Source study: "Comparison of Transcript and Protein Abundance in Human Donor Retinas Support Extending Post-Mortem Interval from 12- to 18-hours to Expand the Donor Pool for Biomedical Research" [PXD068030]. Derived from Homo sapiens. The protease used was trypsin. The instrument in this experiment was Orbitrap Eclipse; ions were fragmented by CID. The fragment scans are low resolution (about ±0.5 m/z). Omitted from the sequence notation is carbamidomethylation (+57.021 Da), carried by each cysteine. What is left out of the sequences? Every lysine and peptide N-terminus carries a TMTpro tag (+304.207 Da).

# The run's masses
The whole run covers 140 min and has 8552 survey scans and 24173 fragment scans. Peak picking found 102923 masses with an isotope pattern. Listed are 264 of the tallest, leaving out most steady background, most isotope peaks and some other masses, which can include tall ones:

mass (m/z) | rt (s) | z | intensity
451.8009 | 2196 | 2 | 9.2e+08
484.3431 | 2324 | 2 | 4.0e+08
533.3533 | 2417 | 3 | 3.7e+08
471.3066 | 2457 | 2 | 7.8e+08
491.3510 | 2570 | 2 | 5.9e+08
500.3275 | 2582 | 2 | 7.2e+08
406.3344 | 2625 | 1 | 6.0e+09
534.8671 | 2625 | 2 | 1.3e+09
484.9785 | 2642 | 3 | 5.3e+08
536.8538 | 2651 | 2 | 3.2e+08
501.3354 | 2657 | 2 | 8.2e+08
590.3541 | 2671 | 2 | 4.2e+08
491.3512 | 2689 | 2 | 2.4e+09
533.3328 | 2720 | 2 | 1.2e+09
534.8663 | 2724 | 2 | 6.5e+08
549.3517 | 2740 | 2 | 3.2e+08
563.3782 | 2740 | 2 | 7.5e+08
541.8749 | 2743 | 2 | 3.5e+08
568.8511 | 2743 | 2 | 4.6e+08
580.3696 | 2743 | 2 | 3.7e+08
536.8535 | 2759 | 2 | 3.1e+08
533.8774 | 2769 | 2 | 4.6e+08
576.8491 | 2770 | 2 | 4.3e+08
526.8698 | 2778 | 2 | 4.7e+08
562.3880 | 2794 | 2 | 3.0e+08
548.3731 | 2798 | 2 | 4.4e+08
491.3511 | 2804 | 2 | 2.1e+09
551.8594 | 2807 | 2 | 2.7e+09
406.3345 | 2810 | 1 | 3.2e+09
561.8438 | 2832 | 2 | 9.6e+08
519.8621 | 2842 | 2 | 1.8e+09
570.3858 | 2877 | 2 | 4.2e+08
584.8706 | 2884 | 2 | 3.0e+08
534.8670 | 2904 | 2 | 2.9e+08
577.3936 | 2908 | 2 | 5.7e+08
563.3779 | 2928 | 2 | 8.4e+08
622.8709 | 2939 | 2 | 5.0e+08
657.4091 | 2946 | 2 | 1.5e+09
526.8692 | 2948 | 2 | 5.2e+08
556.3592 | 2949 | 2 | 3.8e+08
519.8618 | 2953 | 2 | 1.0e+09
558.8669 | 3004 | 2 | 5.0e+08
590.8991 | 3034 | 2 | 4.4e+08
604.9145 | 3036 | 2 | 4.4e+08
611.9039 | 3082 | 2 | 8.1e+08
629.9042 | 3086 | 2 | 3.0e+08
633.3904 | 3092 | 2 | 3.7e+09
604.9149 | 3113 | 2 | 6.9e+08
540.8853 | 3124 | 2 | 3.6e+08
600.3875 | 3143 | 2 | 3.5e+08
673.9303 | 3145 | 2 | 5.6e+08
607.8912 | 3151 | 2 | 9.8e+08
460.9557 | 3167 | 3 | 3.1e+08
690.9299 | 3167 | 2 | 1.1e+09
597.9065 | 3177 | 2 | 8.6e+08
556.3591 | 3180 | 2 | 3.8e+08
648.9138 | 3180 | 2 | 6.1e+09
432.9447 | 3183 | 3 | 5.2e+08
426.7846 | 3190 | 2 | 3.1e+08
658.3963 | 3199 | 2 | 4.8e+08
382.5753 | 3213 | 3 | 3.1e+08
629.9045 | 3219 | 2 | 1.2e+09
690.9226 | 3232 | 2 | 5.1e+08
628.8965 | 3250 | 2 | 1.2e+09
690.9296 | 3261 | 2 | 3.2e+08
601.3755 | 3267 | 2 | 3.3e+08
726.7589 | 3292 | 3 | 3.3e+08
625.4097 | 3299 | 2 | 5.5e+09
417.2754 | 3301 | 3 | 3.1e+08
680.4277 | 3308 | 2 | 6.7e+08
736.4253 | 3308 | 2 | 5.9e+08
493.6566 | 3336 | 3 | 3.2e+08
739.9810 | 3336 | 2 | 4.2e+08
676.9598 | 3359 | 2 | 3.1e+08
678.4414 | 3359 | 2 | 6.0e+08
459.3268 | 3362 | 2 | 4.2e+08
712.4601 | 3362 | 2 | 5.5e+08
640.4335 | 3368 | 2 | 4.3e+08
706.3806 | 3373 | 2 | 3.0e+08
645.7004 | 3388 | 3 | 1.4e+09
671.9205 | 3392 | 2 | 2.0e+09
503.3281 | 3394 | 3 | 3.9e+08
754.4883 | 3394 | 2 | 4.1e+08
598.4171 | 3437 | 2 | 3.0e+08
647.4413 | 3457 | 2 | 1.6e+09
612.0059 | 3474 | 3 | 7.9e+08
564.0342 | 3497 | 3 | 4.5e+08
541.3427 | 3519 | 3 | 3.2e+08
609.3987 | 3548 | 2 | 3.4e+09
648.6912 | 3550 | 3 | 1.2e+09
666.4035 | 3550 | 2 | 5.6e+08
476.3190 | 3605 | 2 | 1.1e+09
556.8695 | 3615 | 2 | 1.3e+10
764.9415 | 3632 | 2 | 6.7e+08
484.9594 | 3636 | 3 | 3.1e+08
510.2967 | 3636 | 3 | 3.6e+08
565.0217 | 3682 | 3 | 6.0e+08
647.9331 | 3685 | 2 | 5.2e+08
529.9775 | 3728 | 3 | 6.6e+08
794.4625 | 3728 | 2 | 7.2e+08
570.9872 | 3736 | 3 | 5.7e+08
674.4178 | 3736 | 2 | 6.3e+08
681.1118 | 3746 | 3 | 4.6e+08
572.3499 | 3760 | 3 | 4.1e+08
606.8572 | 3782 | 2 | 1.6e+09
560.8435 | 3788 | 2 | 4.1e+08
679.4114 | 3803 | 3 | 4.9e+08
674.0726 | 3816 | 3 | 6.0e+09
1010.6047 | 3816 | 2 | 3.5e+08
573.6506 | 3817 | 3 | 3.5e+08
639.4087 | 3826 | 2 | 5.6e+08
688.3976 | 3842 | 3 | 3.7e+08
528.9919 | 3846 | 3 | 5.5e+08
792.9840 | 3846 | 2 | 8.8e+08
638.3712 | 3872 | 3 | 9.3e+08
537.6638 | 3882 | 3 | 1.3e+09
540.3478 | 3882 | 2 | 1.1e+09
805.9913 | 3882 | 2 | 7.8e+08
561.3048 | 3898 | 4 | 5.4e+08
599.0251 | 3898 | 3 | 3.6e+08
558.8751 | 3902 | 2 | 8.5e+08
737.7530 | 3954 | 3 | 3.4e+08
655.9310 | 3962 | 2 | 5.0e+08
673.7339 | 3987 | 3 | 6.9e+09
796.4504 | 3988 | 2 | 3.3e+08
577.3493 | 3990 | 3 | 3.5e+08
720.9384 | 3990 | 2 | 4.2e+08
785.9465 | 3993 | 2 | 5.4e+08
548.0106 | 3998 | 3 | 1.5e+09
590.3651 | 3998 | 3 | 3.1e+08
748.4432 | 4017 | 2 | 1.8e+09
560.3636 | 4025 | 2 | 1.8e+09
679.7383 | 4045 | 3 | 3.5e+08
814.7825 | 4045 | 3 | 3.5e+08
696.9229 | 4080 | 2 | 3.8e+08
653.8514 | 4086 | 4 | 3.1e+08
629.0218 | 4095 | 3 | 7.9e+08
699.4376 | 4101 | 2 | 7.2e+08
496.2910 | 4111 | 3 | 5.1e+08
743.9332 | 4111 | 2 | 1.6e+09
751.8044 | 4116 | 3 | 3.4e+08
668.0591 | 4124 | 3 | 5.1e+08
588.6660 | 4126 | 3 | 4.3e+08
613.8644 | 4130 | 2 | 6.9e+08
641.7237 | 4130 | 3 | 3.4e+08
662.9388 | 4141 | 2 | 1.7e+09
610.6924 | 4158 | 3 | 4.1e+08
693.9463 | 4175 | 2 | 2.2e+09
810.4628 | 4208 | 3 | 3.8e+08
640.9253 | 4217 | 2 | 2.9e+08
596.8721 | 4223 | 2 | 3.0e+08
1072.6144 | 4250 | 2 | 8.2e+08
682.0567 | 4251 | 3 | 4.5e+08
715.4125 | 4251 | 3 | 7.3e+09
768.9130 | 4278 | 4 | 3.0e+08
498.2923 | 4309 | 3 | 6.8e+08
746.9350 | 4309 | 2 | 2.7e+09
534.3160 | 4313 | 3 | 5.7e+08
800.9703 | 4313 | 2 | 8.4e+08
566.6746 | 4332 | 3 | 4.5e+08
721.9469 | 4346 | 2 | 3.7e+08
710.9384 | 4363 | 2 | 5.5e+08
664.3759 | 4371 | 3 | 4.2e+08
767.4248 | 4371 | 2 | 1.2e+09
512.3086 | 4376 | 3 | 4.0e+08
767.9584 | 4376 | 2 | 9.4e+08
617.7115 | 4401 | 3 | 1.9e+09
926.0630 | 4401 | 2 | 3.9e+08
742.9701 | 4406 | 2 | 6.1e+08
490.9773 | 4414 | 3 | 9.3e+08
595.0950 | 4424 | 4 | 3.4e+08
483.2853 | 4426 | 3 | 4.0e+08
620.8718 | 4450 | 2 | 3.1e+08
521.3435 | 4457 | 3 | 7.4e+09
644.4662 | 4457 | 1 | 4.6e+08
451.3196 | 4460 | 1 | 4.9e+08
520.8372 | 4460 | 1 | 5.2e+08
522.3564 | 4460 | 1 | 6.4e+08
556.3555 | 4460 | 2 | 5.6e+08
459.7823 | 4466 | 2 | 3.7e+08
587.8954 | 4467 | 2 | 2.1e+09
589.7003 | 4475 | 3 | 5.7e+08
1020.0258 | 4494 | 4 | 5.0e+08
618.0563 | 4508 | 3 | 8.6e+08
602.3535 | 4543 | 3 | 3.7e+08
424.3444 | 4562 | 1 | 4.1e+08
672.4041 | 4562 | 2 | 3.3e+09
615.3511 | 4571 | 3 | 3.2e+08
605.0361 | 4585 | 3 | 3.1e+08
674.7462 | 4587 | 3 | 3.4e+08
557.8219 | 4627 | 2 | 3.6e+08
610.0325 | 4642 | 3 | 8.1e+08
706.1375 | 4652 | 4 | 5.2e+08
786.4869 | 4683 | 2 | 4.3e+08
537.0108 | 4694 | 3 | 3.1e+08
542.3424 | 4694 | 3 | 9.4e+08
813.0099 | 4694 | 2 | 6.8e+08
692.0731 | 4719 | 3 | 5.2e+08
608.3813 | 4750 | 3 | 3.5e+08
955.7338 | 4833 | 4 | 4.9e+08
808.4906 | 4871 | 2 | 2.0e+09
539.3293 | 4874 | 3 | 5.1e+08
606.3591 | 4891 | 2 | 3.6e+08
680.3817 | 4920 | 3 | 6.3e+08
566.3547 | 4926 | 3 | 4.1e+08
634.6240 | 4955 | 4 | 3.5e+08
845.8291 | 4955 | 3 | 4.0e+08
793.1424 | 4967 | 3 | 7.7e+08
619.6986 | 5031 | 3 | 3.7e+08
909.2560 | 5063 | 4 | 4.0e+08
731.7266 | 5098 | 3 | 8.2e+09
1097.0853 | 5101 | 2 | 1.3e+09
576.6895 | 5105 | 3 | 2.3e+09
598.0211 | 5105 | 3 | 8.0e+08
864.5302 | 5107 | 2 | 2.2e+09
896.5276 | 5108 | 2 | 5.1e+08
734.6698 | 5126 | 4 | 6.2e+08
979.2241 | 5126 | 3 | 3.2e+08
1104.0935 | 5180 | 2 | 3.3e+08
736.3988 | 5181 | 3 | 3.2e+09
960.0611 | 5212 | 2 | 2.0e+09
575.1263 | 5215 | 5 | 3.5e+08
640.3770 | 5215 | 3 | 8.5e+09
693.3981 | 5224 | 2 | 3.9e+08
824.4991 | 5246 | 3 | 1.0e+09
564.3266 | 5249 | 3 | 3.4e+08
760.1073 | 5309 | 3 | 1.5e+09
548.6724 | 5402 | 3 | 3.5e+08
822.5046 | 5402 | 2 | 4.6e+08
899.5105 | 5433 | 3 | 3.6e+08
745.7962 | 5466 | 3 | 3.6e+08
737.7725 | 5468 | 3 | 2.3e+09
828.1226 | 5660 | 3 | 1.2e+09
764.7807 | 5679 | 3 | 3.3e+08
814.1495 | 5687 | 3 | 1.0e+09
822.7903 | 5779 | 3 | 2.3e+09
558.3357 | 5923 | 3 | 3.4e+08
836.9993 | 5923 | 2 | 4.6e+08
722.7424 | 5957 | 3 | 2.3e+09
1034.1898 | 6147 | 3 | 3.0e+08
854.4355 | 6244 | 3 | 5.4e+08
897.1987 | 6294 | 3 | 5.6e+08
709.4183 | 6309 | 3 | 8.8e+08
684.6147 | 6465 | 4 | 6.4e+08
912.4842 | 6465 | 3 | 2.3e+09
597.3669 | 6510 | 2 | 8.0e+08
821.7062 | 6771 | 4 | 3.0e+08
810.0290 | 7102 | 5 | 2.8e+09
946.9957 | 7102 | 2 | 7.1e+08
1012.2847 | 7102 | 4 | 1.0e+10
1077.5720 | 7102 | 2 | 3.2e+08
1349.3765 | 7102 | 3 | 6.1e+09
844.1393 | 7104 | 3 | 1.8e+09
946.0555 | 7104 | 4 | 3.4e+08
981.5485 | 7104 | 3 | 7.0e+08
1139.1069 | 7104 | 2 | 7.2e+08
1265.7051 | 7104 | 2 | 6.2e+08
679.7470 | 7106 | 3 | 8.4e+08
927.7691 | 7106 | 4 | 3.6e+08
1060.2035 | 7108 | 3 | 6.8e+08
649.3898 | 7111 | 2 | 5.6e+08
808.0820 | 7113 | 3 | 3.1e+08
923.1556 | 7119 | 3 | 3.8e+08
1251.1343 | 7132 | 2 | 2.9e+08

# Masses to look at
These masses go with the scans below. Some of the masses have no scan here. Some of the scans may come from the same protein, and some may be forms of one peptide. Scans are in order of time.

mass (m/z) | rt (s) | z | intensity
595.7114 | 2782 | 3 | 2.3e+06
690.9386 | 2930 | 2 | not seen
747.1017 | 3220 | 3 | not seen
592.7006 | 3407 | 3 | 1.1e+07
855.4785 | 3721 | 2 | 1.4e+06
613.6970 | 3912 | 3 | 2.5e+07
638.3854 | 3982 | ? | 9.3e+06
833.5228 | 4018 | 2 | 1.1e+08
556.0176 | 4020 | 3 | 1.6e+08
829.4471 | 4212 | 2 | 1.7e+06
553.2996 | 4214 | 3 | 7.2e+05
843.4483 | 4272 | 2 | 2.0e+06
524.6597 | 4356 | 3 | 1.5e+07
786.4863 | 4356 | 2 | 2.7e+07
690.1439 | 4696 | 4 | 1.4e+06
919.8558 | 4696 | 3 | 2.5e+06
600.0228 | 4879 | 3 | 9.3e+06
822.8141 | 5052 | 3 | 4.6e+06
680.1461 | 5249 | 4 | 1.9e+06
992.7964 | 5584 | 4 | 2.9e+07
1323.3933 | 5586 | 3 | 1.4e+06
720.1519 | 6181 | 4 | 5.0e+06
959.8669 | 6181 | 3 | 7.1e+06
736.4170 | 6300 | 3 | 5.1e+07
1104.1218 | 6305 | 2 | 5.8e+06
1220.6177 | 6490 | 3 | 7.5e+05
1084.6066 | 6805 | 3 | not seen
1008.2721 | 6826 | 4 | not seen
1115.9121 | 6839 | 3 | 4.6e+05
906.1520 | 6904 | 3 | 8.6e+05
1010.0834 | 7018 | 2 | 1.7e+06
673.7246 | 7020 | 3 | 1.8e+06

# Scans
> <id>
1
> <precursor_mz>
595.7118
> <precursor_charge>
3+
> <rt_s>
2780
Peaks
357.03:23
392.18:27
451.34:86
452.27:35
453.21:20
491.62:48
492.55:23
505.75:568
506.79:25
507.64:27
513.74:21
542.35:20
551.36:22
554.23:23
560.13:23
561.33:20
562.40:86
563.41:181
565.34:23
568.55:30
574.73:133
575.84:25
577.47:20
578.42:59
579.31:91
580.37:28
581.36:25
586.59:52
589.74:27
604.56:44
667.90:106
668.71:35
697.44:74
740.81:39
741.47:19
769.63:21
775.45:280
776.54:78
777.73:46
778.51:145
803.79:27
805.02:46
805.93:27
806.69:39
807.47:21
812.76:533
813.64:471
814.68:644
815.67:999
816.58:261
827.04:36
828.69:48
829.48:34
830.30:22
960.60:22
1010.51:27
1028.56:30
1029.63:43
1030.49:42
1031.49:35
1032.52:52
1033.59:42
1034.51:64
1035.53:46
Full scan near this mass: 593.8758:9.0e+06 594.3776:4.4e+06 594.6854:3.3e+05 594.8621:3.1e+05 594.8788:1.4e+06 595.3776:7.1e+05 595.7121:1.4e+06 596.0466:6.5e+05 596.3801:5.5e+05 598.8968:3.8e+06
Sequence: SWKPVQK
Confidence in the match: secure, 99%
Assignments:
  451.34 y1
  579.31 y2
  775.45 y4
  697.44 y6^2
  392.18 b1
  578.42 b2
  1010.51 b3
  505.75 b3^2
  667.90 b6^2
  562.40 y2-17
  452.27 y1 M+1
  580.37 y2 M+1
  776.54 y4 M+1

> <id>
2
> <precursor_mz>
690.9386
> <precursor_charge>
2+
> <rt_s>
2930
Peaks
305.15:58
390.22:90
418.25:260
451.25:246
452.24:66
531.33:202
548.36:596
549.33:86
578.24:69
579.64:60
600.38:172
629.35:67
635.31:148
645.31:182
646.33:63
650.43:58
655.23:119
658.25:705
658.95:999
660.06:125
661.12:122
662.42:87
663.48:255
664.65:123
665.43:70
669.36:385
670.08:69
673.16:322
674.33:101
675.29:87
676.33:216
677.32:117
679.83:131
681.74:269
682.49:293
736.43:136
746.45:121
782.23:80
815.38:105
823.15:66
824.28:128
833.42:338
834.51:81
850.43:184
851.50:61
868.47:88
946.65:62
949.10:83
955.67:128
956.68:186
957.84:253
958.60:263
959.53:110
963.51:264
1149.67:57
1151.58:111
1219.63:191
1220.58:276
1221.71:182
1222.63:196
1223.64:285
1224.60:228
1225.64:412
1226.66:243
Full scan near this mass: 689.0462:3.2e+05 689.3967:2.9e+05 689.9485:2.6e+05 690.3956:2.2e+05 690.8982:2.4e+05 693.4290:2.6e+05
Sequence: LLNTSPK
Confidence in the match: probable, 90%
Assignments:
  451.25 y1
  548.36 y2
  635.31 y3
  736.43 y4
  850.43 y5
  963.51 y6
  418.25 b1
  531.33 b2
  645.31 b3
  746.45 b4
  833.42 b5
  946.65 y6-17
  815.38 b5-18
  390.22 a1
  681.74 precursor-18^2
  452.24 y1 M+1
  549.33 y2 M+1
  646.33 b3 M+1
  834.51 b5 M+1
  851.50 y5 M+1

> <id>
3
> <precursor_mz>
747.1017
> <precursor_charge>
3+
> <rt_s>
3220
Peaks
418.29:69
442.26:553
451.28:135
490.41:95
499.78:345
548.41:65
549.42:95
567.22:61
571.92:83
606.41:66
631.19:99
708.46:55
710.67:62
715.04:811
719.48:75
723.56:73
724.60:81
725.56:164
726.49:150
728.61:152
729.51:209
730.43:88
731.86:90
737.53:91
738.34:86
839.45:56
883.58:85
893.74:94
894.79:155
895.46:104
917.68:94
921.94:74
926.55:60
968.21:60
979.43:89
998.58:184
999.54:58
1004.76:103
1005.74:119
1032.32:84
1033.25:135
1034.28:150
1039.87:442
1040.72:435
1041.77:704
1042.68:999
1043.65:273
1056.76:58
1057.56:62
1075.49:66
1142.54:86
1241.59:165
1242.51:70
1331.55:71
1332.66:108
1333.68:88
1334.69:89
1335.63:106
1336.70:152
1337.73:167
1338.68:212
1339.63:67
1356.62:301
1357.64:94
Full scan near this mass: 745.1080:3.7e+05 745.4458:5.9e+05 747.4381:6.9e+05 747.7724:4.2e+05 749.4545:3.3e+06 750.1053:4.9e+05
Sequence: TSLMNQYVN(+0.98)KK
Confidence in the match: secure, 99%
Assignments:
  451.28 y1
  883.58 y2
  442.26 y2^2
  998.58 y3
  499.78 y3^2
  549.42 y4^2
  631.19 y5^2
  917.68 y10^2
  606.41 b3
  737.53 b4
  979.43 b6
  490.41 b6^2
  1142.54 b7
  571.92 b7^2
  1241.59 b8
  1356.62 b9
  895.46 b10^2
  719.48 b4-18
  1338.68 b9-18
  999.54 y3 M+1
  1242.51 b8 M+1
  1357.64 b9 M+1

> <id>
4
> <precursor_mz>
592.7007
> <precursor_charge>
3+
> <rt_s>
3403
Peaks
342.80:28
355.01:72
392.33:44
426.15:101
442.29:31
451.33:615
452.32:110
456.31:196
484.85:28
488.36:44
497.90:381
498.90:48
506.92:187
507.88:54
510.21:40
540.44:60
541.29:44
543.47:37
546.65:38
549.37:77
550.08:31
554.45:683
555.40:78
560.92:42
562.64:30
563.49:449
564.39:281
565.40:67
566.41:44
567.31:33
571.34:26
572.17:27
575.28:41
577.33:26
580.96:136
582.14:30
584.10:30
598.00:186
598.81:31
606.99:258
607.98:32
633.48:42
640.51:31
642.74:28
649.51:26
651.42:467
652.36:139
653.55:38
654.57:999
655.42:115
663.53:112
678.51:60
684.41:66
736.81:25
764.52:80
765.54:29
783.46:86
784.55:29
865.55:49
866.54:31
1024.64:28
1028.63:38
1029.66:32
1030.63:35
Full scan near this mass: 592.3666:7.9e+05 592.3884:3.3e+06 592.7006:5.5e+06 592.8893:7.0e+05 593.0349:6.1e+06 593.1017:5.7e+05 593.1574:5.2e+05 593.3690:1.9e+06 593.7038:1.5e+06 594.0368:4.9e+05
Sequence: HEIVQTLSLK
Confidence in the match: secure, 99%
Assignments:
  451.33 y1
  564.39 y2
  651.42 y3
  764.52 y4
  865.55 y5
  442.29 b1
  571.34 b2
  684.41 b3
  783.46 b4
  456.31 b5^2
  506.92 b6^2
  563.49 b7^2
  606.99 b8^2
  663.53 b9^2
  554.45 b7-18^2
  598.00 b8-18^2
  654.57 b9-18^2
  452.32 y1 M+1
  565.40 y2 M+1
  652.36 y3 M+1
  784.55 b4 M+1
  866.54 y5 M+1

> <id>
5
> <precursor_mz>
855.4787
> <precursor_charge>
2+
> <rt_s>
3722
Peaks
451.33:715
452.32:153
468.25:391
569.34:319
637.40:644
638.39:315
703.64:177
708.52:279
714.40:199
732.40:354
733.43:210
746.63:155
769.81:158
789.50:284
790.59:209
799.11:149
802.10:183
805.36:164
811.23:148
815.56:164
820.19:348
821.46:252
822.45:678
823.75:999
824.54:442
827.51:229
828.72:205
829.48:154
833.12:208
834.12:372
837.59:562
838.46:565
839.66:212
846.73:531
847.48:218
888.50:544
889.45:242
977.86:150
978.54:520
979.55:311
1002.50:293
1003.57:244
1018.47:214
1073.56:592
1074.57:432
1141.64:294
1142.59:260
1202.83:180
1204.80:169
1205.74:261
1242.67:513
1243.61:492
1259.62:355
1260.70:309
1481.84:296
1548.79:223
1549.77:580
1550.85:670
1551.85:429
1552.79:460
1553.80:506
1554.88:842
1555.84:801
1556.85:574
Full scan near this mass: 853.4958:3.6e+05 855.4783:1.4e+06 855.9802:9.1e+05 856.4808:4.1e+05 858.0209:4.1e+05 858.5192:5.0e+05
Sequence: YTYGVNAWK
Confidence in the match: secure, 99%
Assignments:
  451.33 y1
  637.40 y2
  708.52 y3
  822.45 y4
  978.54 y6
  1141.64 y7
  1242.67 y8
  468.25 b1
  569.34 b2
  732.40 b3
  789.50 b4
  888.50 b5
  1002.50 b6
  1073.56 b7
  1259.62 b8
  805.36 y4-17
  714.40 b3-18
  846.73 precursor-18^2
  452.32 y1 M+1
  638.39 y2 M+1
  733.43 b3 M+1
  889.45 b5 M+1
  979.55 y6 M+1
  1074.57 b7 M+1
  1142.59 y7 M+1
  1243.61 y8 M+1
  1260.70 b8 M+1

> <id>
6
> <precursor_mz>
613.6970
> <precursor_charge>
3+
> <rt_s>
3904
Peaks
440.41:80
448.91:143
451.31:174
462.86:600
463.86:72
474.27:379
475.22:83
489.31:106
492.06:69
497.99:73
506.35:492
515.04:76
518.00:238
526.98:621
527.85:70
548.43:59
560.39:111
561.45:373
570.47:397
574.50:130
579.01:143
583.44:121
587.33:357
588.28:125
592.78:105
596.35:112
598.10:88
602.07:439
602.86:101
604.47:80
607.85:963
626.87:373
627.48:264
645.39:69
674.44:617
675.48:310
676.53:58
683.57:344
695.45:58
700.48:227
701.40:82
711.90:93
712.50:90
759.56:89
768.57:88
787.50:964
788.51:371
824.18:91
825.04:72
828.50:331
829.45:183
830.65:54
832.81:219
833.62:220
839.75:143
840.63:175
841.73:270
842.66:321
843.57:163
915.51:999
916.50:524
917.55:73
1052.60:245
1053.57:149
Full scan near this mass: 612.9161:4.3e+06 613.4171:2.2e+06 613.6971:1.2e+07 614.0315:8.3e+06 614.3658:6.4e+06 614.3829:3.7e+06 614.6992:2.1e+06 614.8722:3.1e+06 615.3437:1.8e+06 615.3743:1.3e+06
Sequence: ALANIHSQLLGLER
Confidence in the match: secure, 99%
Assignments:
  474.27 y4
  587.33 y5
  700.48 y6
  828.50 y7
  915.51 y8
  1052.60 y9
  526.98 y9^2
  583.44 y10^2
  489.31 b2
  560.39 b3
  674.44 b4
  787.50 b5
  462.86 b6^2
  506.35 b7^2
  570.47 b8^2
  626.87 b9^2
  683.57 b10^2
  711.90 b11^2
  768.57 b12^2
  574.50 y10-18^2
  824.18 b13-18^2
  759.56 b12-18^2 or a5
  607.85 precursor-18^3
  475.22 y4 M+1
  588.28 y5 M+1
  675.48 b4 M+1
  701.40 y6 M+1
  788.51 b5 M+1
  829.45 y7 M+1
  916.50 y8 M+1
  1053.57 y9 M+1

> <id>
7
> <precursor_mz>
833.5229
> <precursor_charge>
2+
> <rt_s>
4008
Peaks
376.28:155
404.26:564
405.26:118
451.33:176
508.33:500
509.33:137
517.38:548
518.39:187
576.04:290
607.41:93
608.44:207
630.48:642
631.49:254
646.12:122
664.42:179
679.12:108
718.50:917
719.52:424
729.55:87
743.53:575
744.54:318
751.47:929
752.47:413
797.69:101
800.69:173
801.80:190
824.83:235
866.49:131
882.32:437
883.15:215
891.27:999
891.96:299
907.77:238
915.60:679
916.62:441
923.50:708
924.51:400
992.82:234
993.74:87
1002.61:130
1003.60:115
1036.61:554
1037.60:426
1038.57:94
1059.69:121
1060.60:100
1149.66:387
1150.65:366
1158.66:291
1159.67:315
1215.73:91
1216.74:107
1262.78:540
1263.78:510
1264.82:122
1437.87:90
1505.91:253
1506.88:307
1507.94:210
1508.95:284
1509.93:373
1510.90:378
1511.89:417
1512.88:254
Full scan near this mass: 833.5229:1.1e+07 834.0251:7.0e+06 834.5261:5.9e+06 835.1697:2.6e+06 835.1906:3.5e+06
Sequence: VIILGDSGVGK
Confidence in the match: secure, 99%
Assignments:
  451.33 y1
  508.33 y2
  607.41 y3
  664.42 y4
  751.47 y5
  866.49 y6
  923.50 y7
  1036.61 y8
  1149.66 y9
  1262.78 y10
  404.26 b1
  517.38 b2
  630.48 b3
  743.53 b4
  800.69 b5
  915.60 b6
  1002.61 b7
  1059.69 b8
  1158.66 b9
  1215.73 b10
  376.28 a1
  824.83 precursor-18^2
  405.26 b1 M+1
  509.33 y2 M+1
  518.39 b2 M+1
  631.49 b3 M+1
  744.54 b4 M+1
  752.47 y5 M+1
  916.62 b6 M+1
  924.51 y7 M+1
  1037.60 y8 M+1
  1060.60 b8 M+1
  1263.78 y10 M+1

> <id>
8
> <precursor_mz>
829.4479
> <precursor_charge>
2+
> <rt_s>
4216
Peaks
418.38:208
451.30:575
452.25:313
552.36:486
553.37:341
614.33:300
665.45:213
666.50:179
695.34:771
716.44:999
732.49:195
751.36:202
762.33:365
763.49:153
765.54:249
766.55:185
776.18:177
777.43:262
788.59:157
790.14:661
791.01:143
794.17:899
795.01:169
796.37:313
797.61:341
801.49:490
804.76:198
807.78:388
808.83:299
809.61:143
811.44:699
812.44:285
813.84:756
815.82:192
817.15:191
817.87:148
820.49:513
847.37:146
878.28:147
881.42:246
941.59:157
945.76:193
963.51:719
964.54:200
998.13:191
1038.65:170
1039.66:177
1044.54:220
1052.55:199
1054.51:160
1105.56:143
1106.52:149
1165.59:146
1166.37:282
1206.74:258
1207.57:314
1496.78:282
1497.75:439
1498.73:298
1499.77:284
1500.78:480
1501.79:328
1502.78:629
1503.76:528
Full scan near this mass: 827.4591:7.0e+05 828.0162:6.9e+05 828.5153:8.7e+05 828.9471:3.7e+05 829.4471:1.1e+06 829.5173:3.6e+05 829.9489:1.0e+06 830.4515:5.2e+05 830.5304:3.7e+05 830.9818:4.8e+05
Sequence: FQDWYYK
Confidence in the match: probable, 95%
Assignments:
  451.30 y1
  614.33 y2
  777.43 y3
  963.51 y4
  1206.74 y6
  695.34 b3
  881.42 b4
  1044.54 b5
  1207.57 b6
  552.36 a2
  820.49 precursor-18^2
  964.54 y4 M+1

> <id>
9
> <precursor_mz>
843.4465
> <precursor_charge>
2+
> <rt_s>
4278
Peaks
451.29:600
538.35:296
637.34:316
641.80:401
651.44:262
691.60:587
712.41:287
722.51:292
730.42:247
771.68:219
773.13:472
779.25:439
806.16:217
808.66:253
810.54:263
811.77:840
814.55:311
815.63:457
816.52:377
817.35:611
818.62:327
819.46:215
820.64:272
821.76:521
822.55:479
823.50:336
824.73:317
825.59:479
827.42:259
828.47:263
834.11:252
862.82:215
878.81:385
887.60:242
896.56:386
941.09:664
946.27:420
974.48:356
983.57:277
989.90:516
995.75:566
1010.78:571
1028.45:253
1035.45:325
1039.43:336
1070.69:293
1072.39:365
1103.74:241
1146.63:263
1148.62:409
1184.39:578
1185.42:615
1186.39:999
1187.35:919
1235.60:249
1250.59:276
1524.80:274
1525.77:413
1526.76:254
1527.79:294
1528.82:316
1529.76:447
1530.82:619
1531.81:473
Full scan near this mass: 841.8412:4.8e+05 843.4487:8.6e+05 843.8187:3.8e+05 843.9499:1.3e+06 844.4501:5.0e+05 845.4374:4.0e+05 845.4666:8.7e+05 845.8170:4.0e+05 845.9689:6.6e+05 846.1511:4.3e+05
Sequence: MFECYLSK
Confidence in the match: probable, 90%
Assignments:
  451.29 y1
  538.35 y2
  651.44 y3
  814.55 y4
  974.48 y5
  1103.74 y6
  1250.59 y7
  712.41 b3
  1035.45 b5
  1148.62 b6
  1235.60 b7

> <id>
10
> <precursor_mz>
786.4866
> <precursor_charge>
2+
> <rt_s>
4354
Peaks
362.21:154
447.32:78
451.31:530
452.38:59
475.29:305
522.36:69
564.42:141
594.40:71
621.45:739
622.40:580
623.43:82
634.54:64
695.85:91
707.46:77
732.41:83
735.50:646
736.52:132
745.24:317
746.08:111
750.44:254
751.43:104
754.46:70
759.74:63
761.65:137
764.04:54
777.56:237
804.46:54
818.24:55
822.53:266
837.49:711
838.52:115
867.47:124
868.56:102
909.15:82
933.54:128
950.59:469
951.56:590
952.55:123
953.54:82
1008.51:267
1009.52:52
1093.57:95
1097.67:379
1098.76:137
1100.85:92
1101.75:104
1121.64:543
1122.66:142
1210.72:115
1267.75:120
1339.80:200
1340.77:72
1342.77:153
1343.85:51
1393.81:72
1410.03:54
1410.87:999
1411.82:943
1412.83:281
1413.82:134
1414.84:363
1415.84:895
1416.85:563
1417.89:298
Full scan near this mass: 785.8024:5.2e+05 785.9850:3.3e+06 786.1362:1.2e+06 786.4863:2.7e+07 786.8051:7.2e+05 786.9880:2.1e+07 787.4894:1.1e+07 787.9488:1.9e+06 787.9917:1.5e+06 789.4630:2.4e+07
Sequence: GLFLSEGLK
Confidence in the match: secure, 99%
Assignments:
  451.31 y1
  564.42 y2
  621.45 y3
  750.44 y4
  837.49 y5
  950.59 y6
  1097.67 y7
  1210.72 y8
  362.21 b1
  475.29 b2
  735.50 b4
  822.53 b5
  951.56 b6
  1008.51 b7
  1121.64 b8
  732.41 y4-18
  804.46 b5-18
  447.32 a2
  594.40 a3
  707.46 a4
  933.54 b6-18 or y6-17
  777.56 precursor-18^2
  452.38 y1 M+1
  736.52 b4 M+1
  751.43 y4 M+1
  838.52 y5 M+1
  952.55 b6 M+1
  1009.52 b7 M+1
  1098.76 y7 M+1
  1122.66 b8 M+1

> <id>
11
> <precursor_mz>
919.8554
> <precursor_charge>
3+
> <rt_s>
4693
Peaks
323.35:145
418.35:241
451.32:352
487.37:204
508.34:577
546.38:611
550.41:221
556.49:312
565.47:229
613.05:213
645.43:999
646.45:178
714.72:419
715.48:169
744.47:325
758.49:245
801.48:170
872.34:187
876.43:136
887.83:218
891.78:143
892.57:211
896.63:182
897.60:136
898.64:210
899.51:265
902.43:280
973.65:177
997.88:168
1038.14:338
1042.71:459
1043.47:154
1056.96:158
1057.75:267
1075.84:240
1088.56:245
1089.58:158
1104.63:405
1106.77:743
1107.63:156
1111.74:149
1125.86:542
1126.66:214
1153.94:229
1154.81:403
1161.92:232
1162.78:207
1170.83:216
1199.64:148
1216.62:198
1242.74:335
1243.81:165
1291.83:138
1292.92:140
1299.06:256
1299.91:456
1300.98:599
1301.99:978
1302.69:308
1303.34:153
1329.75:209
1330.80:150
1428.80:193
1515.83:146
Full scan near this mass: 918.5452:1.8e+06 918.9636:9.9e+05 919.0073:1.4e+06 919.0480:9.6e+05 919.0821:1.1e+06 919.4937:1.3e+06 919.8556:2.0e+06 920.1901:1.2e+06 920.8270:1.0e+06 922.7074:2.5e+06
Sequence: LQPASLQSLWLQDTQVHGK
Confidence in the match: secure, 99%
Assignments:
  451.32 y1
  508.34 y2
  645.43 y3
  323.35 y3^2
  744.47 y4
  973.65 y6
  487.37 y6^2
  1088.56 y7
  1216.62 y8
  1329.75 y9
  1515.83 y10
  758.49 y10^2
  1106.77 y17^2
  1170.83 y18^2
  418.35 b1
  546.38 b2
  801.48 b5
  1042.71 b7
  565.47 b8^2
  1242.74 b9
  1428.80 b10
  714.72 b10^2
  1056.96 b16^2
  1125.86 b17^2
  1199.64 y8-17
  896.63 b6-18
  1111.74 b8-18
  613.05 b9-18^2
  646.45 y3 M+1
  1089.58 y7 M+1
  1243.81 b9 M+1
  1330.80 y9 M+1

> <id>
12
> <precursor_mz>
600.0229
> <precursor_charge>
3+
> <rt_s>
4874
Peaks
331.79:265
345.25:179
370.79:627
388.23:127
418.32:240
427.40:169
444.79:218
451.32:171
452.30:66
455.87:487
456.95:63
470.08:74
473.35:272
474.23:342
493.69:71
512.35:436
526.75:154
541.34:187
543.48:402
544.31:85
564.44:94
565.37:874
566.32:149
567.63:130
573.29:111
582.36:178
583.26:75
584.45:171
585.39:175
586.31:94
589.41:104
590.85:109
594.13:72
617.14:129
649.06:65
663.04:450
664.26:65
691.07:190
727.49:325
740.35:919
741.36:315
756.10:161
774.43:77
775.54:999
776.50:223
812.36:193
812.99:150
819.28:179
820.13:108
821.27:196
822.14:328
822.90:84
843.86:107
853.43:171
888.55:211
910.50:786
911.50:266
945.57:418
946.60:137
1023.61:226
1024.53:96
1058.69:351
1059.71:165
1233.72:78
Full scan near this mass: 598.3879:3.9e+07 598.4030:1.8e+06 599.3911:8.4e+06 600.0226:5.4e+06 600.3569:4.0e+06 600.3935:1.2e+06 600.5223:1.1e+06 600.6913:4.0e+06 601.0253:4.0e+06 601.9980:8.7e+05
Sequence: IFPLLGLHEEGLR
Confidence in the match: secure, 99%
Assignments:
  345.25 y3
  474.23 y4
  740.35 y6
  370.79 y6^2
  853.43 y7
  427.40 y7^2
  910.50 y8
  455.87 y8^2
  1023.61 y9
  512.35 y9^2
  1233.72 y11
  691.07 y12^2
  418.32 b1
  565.37 b2
  775.54 b4
  888.55 b5
  945.57 b6
  473.35 b6^2
  1058.69 b7
  663.04 b9^2
  727.49 b10^2
  756.10 b11^2
  812.36 b12^2
  589.41 b8-18^2
  594.13 precursor-18^3
  566.32 b2 M+1
  741.36 y6 M+1
  776.50 b4 M+1
  911.50 y8 M+1
  946.60 b6 M+1
  1024.53 y9 M+1
  1059.71 b7 M+1

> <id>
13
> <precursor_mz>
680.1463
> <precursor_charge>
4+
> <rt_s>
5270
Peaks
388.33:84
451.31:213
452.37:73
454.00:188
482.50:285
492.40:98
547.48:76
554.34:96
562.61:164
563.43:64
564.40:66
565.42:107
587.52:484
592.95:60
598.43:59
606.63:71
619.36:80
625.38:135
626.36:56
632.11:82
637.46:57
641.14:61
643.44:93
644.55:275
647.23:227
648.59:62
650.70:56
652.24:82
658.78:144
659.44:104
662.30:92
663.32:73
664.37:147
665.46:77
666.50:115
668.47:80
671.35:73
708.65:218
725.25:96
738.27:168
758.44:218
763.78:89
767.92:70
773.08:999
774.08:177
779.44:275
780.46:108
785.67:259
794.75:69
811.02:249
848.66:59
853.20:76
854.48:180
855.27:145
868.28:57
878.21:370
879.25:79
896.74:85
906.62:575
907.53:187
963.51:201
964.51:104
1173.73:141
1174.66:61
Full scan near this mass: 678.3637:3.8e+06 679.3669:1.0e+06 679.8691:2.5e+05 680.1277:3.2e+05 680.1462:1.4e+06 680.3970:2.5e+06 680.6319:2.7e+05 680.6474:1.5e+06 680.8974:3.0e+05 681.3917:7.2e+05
Sequence: FLVDFGKEPLGPALAHELR
Confidence in the match: secure, 99%
Assignments:
  554.34 y4
  625.38 y5
  738.27 y6
  454.00 y8^2
  963.51 y9
  482.50 y9^2
  1173.73 y11
  587.52 y11^2
  652.24 y12^2
  868.28 y13^2
  896.74 y14^2
  647.23 y15^3
  565.42 b2
  664.37 b3
  779.44 b4
  708.65 b7^2
  773.08 b8^2
  878.21 b10^2
  811.02 b17^3
  547.48 b2-18
  906.62 y8 or b11^2
  626.36 y5 M+1
  665.46 b3 M+1
  780.46 b4 M+1
  964.51 y9 M+1
  1174.66 y11 M+1

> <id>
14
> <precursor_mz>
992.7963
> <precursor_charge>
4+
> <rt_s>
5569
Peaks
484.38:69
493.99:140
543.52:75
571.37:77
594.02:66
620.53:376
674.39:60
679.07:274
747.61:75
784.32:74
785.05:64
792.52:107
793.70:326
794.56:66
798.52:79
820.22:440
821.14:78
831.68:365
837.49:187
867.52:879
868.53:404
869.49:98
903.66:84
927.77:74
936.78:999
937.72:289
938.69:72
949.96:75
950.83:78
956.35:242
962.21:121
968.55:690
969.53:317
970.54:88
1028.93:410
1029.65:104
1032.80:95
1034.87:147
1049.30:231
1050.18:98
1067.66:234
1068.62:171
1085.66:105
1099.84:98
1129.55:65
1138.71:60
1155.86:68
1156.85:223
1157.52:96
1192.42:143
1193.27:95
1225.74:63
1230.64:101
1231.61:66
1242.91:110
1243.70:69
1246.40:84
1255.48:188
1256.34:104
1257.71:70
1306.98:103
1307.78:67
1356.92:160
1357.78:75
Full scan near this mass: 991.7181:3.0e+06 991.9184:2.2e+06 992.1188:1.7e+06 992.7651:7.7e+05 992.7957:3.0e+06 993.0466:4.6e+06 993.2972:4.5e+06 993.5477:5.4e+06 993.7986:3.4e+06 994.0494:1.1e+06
Sequence: AQAVLQAVTAVQTANTPLSGTTVSESAVTPAQSPVLR
Confidence in the match: probable, 90%
Assignments:
  484.38 y4
  571.37 y5
  867.52 y8
  968.55 y9
  1067.66 y10
  1138.71 y11
  1225.74 y12
  1049.30 y21^2
  1099.84 y22^2
  1156.85 y23^2
  1192.42 y24^2
  1242.91 y25^2
  1306.98 y26^2
  674.39 b4
  493.99 b7^2
  1085.66 b8
  1257.71 b10
  1356.92 b11
  679.07 b11^2
  793.70 b13^2
  936.78 b16^2
  1032.80 b18-18^2
  1255.48 b23-18^2
  868.53 y8 M+1
  969.53 y9 M+1
  1068.62 y10 M+1
  1357.78 b11 M+1

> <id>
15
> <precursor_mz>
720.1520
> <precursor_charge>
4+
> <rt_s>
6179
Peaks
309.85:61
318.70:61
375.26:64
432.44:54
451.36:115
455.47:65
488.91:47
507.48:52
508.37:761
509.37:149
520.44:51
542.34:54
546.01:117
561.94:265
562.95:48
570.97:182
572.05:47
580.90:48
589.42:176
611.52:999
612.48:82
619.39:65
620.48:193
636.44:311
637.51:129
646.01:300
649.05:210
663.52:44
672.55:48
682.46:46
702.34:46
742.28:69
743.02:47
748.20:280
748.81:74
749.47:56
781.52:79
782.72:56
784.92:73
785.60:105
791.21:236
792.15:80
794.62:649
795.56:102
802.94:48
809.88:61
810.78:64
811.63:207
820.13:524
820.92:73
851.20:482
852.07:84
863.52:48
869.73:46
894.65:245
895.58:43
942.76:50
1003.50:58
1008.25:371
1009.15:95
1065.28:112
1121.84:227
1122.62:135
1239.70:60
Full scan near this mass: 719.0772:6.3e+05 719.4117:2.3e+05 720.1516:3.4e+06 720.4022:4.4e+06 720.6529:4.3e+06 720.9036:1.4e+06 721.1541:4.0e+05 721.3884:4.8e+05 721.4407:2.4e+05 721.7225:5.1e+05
Sequence: TYIVEETVGQYLSNINLQGK
Confidence in the match: secure, 99%
Assignments:
  451.36 y1
  508.37 y2
  636.44 y3
  318.70 y3^2
  749.47 y4
  375.26 y4^2
  863.52 y5
  432.44 y5^2
  488.91 y6^2
  546.01 y7^2
  589.42 y8^2
  646.01 y9^2
  820.13 y12^2
  869.73 y13^2
  682.46 b3
  781.52 b4
  570.97 b7^2
  1239.70 b8
  620.48 b8^2
  649.05 b9^2
  794.62 b11^2
  851.20 b12^2
  894.65 b13^2
  1008.25 b15^2
  1065.28 b16^2
  1121.84 b17^2
  619.39 y3-17
  785.60 b11-18^2
  509.37 y2 M+1
  637.51 y3 M+1

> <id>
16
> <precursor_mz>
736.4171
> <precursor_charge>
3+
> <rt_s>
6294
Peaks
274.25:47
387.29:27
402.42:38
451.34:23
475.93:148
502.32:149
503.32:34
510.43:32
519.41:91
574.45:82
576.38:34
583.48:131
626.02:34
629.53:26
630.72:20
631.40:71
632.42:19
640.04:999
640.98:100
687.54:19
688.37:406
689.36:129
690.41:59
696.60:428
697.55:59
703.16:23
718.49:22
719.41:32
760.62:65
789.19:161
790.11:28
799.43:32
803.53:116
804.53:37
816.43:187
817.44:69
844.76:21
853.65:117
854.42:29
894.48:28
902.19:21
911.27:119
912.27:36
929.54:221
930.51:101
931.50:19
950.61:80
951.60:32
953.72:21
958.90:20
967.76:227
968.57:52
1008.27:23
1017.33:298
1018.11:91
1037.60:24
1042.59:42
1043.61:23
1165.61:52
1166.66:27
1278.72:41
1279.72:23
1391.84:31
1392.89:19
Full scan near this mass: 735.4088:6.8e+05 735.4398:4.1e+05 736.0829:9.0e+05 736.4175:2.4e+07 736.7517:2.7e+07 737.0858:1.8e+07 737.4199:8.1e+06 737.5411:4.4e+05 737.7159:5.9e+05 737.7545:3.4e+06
Sequence: GTLGGLFSQILQGEDIVR
Confidence in the match: secure, 99%
Assignments:
  274.25 y2
  387.29 y3
  502.32 y4
  631.40 y5
  688.37 y6
  816.43 y7
  929.54 y8
  1042.59 y9
  629.53 y11^2
  703.16 y12^2
  576.38 b3
  803.53 b6
  950.61 b7
  475.93 b7^2
  1037.60 b8
  519.41 b8^2
  1165.61 b9
  583.48 b9^2
  1278.72 b10
  640.04 b10^2
  1391.84 b11
  696.60 b11^2
  760.62 b12^2
  789.19 b13^2
  853.65 b14^2
  911.27 b15^2
  967.76 b16^2
  1017.33 b17^2
  799.43 y7-17
  574.45 b9-18^2
  902.19 b15-18^2
  1008.27 b17-18^2
  503.32 y4 M+1
  632.42 y5 M+1
  689.36 y6 M+1
  804.53 b6 M+1
  817.44 y7 M+1
  930.51 y8 M+1
  951.60 b7 M+1
  1043.61 y9 M+1
  1166.66 b9 M+1
  1279.72 b10 M+1
  1392.89 b11 M+1

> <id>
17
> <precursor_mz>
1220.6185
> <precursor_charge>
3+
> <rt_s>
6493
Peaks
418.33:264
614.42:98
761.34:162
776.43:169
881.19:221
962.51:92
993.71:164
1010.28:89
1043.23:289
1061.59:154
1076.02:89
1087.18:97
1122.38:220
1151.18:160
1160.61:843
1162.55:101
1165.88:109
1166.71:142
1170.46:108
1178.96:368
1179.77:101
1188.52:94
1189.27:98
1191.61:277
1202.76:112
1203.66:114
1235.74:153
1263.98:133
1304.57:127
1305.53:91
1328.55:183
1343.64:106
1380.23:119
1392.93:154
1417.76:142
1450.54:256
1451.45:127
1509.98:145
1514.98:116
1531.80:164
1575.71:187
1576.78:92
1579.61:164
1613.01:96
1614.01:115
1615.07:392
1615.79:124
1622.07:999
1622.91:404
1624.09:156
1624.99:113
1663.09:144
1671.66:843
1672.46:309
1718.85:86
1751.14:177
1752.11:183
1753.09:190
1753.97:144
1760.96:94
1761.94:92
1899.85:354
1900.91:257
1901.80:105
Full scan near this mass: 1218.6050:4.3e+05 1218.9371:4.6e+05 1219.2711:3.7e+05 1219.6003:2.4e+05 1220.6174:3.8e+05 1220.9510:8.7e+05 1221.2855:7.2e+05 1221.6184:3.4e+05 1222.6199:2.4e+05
Sequence: IPNFWVTTFVNHPQVSALLGEEDEEALHY
Confidence in the match: secure, 99%
Assignments:
  761.34 y6
  1191.61 y10
  1304.57 y11
  1417.76 y12
  1575.71 y14
  1899.85 y17
  1076.02 y19^2
  1622.07 y28^2
  418.33 b1
  776.43 b4
  962.51 b5
  1061.59 b6
  1162.55 b7
  1509.98 b10
  1760.96 b12
  881.19 b12^2
  993.71 b14^2
  1043.23 b15^2
  1122.38 b17^2
  1178.96 b18^2
  1263.98 b20^2
  1328.55 b21^2
  1392.93 b22^2
  1450.54 b23^2
  1514.98 b24^2
  1579.61 b25^2
  1615.07 b26^2
  1671.66 b27^2
  1160.61 b28^3
  1305.53 y11 M+1
  1576.78 y14 M+1
  1761.94 b12 M+1
  1900.91 y17 M+1

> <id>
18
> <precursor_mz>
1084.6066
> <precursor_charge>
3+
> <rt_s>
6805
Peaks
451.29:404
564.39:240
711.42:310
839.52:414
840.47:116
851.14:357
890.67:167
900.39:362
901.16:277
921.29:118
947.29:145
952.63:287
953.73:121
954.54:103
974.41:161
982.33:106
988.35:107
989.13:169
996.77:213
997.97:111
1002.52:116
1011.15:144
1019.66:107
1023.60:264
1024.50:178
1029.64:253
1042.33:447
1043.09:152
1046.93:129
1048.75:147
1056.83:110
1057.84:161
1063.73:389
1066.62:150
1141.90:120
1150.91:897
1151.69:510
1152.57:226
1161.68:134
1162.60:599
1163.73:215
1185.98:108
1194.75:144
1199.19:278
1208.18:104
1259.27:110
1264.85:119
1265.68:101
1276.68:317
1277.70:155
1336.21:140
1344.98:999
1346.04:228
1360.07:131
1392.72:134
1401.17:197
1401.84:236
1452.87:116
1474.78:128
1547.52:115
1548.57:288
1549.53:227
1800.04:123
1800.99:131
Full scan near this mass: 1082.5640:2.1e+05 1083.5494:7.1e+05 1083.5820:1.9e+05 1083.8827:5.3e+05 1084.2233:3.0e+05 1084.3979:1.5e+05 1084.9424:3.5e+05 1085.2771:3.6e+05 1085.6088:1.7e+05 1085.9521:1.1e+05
Sequence: EISQETAVNPVDIVSTLQALQM(+15.99)LK
Confidence in the match: secure, 99%
Assignments:
  451.29 y1
  564.39 y2
  711.42 y3
  839.52 y4
  952.63 y5
  1023.60 y6
  1151.69 y7
  1264.85 y8
  1452.87 y10
  890.67 y13^2
  1063.73 b7
  1162.60 b8
  1276.68 b9
  851.14 b13^2
  1800.04 b14
  900.39 b14^2
  1150.91 b19^2
  1344.98 b22^2
  974.41 b6-18
  1042.33 b17-18^2
  840.47 y4 M+1
  953.73 y5 M+1
  1024.50 y6 M+1
  1152.57 y7 M+1
  1163.73 b8 M+1
  1265.68 y8 M+1
  1277.70 b9 M+1
  1800.99 b14 M+1

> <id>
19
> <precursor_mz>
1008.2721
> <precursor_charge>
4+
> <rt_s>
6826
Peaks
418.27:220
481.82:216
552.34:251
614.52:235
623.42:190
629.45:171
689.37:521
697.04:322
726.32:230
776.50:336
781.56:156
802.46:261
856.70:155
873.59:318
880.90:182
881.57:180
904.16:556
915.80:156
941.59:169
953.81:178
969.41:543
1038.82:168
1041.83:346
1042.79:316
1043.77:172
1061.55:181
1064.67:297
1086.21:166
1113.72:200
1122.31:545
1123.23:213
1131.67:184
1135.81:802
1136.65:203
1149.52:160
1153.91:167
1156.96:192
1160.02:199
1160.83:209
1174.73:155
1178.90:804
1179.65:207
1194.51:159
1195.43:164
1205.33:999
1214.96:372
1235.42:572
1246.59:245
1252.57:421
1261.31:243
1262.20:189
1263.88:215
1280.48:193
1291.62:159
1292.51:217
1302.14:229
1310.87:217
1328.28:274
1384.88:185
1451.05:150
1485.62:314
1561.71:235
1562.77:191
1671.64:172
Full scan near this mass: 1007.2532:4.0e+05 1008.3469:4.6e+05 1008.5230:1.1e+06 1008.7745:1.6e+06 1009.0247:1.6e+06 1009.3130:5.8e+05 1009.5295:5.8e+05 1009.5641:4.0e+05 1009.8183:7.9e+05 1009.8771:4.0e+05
Compared with scan 17, this peptide measures about 370.23 Da heavier. Recurring here: scan 17's b4, b6, b12^2, b17^2, b18^2, b20^2, b21^2 and b27^2. Shifted by that mass, divided by the ion's charge: scan 17's y6 to 1131.67 (y9 here), y10 to 1561.71 (y13 here), y19^2 to 1261.31 (y22^2 here).
Sequence: IPNFWVTTFVNHPQVSALLGEEDEEALHYLTR
Confidence in the match: secure, 99%
Assignments:
  552.34 y4
  689.37 y5
  802.46 y6
  873.59 y7
  1131.67 y9
  1246.59 y10
  1561.71 y13
  781.56 y13^2
  1135.81 y20^2
  1261.31 y22^2
  1310.87 y23^2
  1485.62 y26^2
  1205.33 y31^3
  418.27 b1
  629.45 b3
  776.50 b4
  481.82 b5^2
  1061.55 b6
  880.90 b12^2
  1122.31 b17^2
  1178.90 b18^2
  1235.42 b19^2
  1263.88 b20^2
  1328.28 b21^2
  1671.64 b27^2
  1214.96 b29^3
  1562.77 y13 M+1

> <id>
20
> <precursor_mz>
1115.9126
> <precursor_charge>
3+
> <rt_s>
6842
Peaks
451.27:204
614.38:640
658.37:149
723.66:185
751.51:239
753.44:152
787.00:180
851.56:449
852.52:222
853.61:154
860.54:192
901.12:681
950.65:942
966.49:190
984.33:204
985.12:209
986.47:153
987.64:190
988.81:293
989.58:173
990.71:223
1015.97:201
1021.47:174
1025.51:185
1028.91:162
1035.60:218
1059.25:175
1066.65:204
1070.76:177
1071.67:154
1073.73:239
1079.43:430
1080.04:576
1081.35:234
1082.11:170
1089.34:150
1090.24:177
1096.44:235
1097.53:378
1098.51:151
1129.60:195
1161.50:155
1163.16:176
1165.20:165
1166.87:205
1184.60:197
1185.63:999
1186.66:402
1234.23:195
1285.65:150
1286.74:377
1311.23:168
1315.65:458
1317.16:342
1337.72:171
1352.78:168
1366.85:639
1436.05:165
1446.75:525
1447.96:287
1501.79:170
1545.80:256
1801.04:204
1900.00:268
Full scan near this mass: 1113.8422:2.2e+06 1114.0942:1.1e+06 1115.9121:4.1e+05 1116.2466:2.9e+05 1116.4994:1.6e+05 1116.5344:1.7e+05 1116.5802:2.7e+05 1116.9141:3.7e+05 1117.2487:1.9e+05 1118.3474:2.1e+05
Sequence: VMAFVNYN(+0.98)AWAEVVCTPVEFVYK
Confidence in the match: probable, 85%
Also possible: VMAFVN(+0.98)YNAWAEVVCTPVEFVYK, outside chance, 10%
Assignments, taking the likeliest candidate:
  451.27 y1
  614.38 y2
  860.54 y4
  989.58 y5
  1185.63 y7
  1286.74 y8
  1446.75 y9
  1545.80 y10
  1015.97 y14^2
  753.44 b4
  966.49 b6
  1129.60 b7
  1315.65 b9
  658.37 b9^2
  1501.79 b10
  751.51 b10^2
  787.00 b11^2
  851.56 b12^2
  1801.04 b13
  901.12 b13^2
  1900.00 b14
  950.65 b14^2
  1081.35 b16^2
  1317.16 b20^2
  1366.85 b21^2
  1021.47 b15-18^2
  1186.66 y7 M+1

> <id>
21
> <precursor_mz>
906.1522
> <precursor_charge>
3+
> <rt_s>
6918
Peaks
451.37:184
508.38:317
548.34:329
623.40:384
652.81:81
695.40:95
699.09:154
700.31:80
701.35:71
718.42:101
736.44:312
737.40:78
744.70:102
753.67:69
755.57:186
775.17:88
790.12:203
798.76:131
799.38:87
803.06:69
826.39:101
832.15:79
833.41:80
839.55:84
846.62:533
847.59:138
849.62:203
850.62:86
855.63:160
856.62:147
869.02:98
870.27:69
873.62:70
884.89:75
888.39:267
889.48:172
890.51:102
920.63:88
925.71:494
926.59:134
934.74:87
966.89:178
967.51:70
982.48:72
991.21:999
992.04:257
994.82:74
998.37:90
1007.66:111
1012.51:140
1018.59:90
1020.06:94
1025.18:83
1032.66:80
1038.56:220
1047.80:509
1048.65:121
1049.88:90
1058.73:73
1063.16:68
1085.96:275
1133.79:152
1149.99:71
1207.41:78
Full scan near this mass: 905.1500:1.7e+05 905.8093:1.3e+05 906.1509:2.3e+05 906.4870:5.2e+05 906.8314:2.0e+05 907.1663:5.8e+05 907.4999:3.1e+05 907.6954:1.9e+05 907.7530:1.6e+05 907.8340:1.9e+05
Sequence: YCTEIFDYLSLSAIIDGK
Confidence in the match: secure, 99%
Assignments:
  451.37 y1
  508.38 y2
  623.40 y3
  736.44 y4
  849.62 y5
  920.63 y6
  1007.66 y7
  873.62 y13^2
  994.82 y15^2
  755.57 b9^2
  855.63 b11^2
  934.74 b13^2
  991.21 b14^2
  1047.80 b15^2
  1133.79 b17^2
  718.42 y4-18
  790.12 b10-18^2
  846.62 b11-18^2
  925.71 b13-18^2
  1038.56 b15-18^2
  737.40 y4 M+1
  850.62 y5 M+1

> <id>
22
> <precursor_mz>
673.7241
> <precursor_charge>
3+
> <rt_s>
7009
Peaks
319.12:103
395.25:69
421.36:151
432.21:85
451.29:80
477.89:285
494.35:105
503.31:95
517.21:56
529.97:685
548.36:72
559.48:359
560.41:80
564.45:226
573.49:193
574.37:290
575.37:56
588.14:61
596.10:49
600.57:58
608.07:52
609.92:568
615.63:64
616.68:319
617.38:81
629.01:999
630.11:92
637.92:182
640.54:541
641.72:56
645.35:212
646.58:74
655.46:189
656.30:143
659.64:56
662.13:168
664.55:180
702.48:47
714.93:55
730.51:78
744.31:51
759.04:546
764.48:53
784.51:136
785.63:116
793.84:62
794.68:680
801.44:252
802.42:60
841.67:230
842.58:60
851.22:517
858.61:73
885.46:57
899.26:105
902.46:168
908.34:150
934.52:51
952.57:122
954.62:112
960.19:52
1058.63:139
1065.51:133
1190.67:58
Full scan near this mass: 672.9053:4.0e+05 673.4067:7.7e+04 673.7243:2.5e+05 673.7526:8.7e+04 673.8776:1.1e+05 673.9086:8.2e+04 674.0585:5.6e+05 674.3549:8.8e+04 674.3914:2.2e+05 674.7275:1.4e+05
Sequence: AVVPLGLYTGQLALNW
Confidence in the match: probable, 90%
Assignments:
  319.12 y2
  432.21 y3
  503.31 y4
  744.31 y6
  801.44 y7
  902.46 y8
  1065.51 y9
  574.37 b3
  784.51 b5
  841.67 b6
  421.36 b6^2
  954.62 b7
  477.89 b7^2
  559.48 b8^2
  609.92 b9^2
  702.48 b11^2
  759.04 b12^2
  794.68 b13^2
  851.22 b14^2
  908.34 b15^2
  885.46 y8-17
  899.26 b15-18^2
  575.37 b3 M+1
  802.42 y7 M+1
  842.58 b6 M+1

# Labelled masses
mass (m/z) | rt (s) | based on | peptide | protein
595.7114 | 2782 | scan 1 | SWKPVQK | API5
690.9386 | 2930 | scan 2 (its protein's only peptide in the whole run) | LLNTSPK | MTUS2 (rests on one peptide)
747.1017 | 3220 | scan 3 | TSLMNQYVN(+0.98)KK | RAB7A
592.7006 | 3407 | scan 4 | HEIVQTLSLK | SELENBP1
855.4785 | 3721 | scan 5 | YTYGVNAWK | ZMYM2
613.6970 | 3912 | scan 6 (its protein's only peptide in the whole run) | ALANIHSQLLGLER | TTYH1 (rests on one peptide)
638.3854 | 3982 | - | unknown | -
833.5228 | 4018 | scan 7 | VIILGDSGVGK | RAB7A
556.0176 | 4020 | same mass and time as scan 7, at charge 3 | VIILGDSGVGK | RAB7A
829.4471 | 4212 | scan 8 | FQDWYYK | ZMYM2
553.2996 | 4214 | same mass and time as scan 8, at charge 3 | FQDWYYK | ZMYM2
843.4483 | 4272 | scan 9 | MFECYLSK | ZMYM2
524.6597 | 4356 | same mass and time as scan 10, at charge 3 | GLFLSEGLK | SERPINA1
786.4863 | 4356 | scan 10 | GLFLSEGLK | SERPINA1
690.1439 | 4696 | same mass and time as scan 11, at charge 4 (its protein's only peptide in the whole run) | LQPASLQSLWLQDTQVHGK | NEIL2 (rests on one peptide)
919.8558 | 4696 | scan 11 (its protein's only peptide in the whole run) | LQPASLQSLWLQDTQVHGK | NEIL2 (rests on one peptide)
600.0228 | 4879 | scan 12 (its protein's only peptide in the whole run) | IFPLLGLHEEGLR | COG4 (rests on one peptide)
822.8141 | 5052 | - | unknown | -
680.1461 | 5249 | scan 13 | FLVDFGKEPLGPALAHELR | SELENBP1
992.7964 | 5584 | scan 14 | AQAVLQAVTAVQTANTPLSGTTVSESAVTPAQSPVLR | PTBP2
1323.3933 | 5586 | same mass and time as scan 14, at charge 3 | AQAVLQAVTAVQTANTPLSGTTVSESAVTPAQSPVLR | PTBP2
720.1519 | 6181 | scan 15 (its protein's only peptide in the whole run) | TYIVEETVGQYLSNINLQGK | ODR4 (rests on one peptide)
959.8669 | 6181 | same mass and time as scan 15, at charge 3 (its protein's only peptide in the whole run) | TYIVEETVGQYLSNINLQGK | ODR4 (rests on one peptide)
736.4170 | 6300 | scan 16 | GTLGGLFSQILQGEDIVR | API5
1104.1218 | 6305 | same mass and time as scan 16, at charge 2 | GTLGGLFSQILQGEDIVR | API5
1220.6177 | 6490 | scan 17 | IPNFWVTTFVNHPQVSALLGEEDEEALHY | SET
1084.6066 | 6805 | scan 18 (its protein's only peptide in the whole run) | EISQETAVNPVDIVSTLQALQM(+15.99)LK | KAT7 (rests on one peptide)
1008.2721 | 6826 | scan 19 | IPNFWVTTFVNHPQVSALLGEEDEEALHYLTR | SET
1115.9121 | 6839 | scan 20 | VMAFVNYN(+0.98)AWAEVVCTPVEFVYK (site uncertain) | VAT1L
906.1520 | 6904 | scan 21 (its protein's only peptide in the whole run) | YCTEIFDYLSLSAIIDGK | PPP4C (rests on one peptide)
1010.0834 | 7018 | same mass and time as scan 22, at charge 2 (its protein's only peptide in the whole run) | AVVPLGLYTGQLALNW | TSPO (rests on one peptide)
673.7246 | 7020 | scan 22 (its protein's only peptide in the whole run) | AVVPLGLYTGQLALNW | TSPO (rests on one peptide)

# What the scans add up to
- Scans 1 and 16: 2 peptides of Apoptosis inhibitor 5 (API5, Q9BZZ5). These scans cover residues 131-148 and 442-448 of its 524 residues.
- Scans 3 and 7: 2 peptides of Ras-related protein Rab-7a (RAB7A, P51149). These scans cover residues 11-32 of its 207 residues.
- Scans 4 and 13: 2 peptides of Methanethiol oxidase (SELENBP1, Q13228). These scans cover residues 236-245 and 442-460 of its 472 residues.
- Scans 5, 8 and 9: 3 peptides of Zinc finger MYM-type protein 2 (ZMYM2, Q9UBW7). These scans cover residues 758-764, 1072-1080 and 1306-1313 of its 1377 residues.
- Scans 17 and 19: 2 peptides of Protein SET (SET, Q01105). These scans cover residues 91-122 of its 290 residues.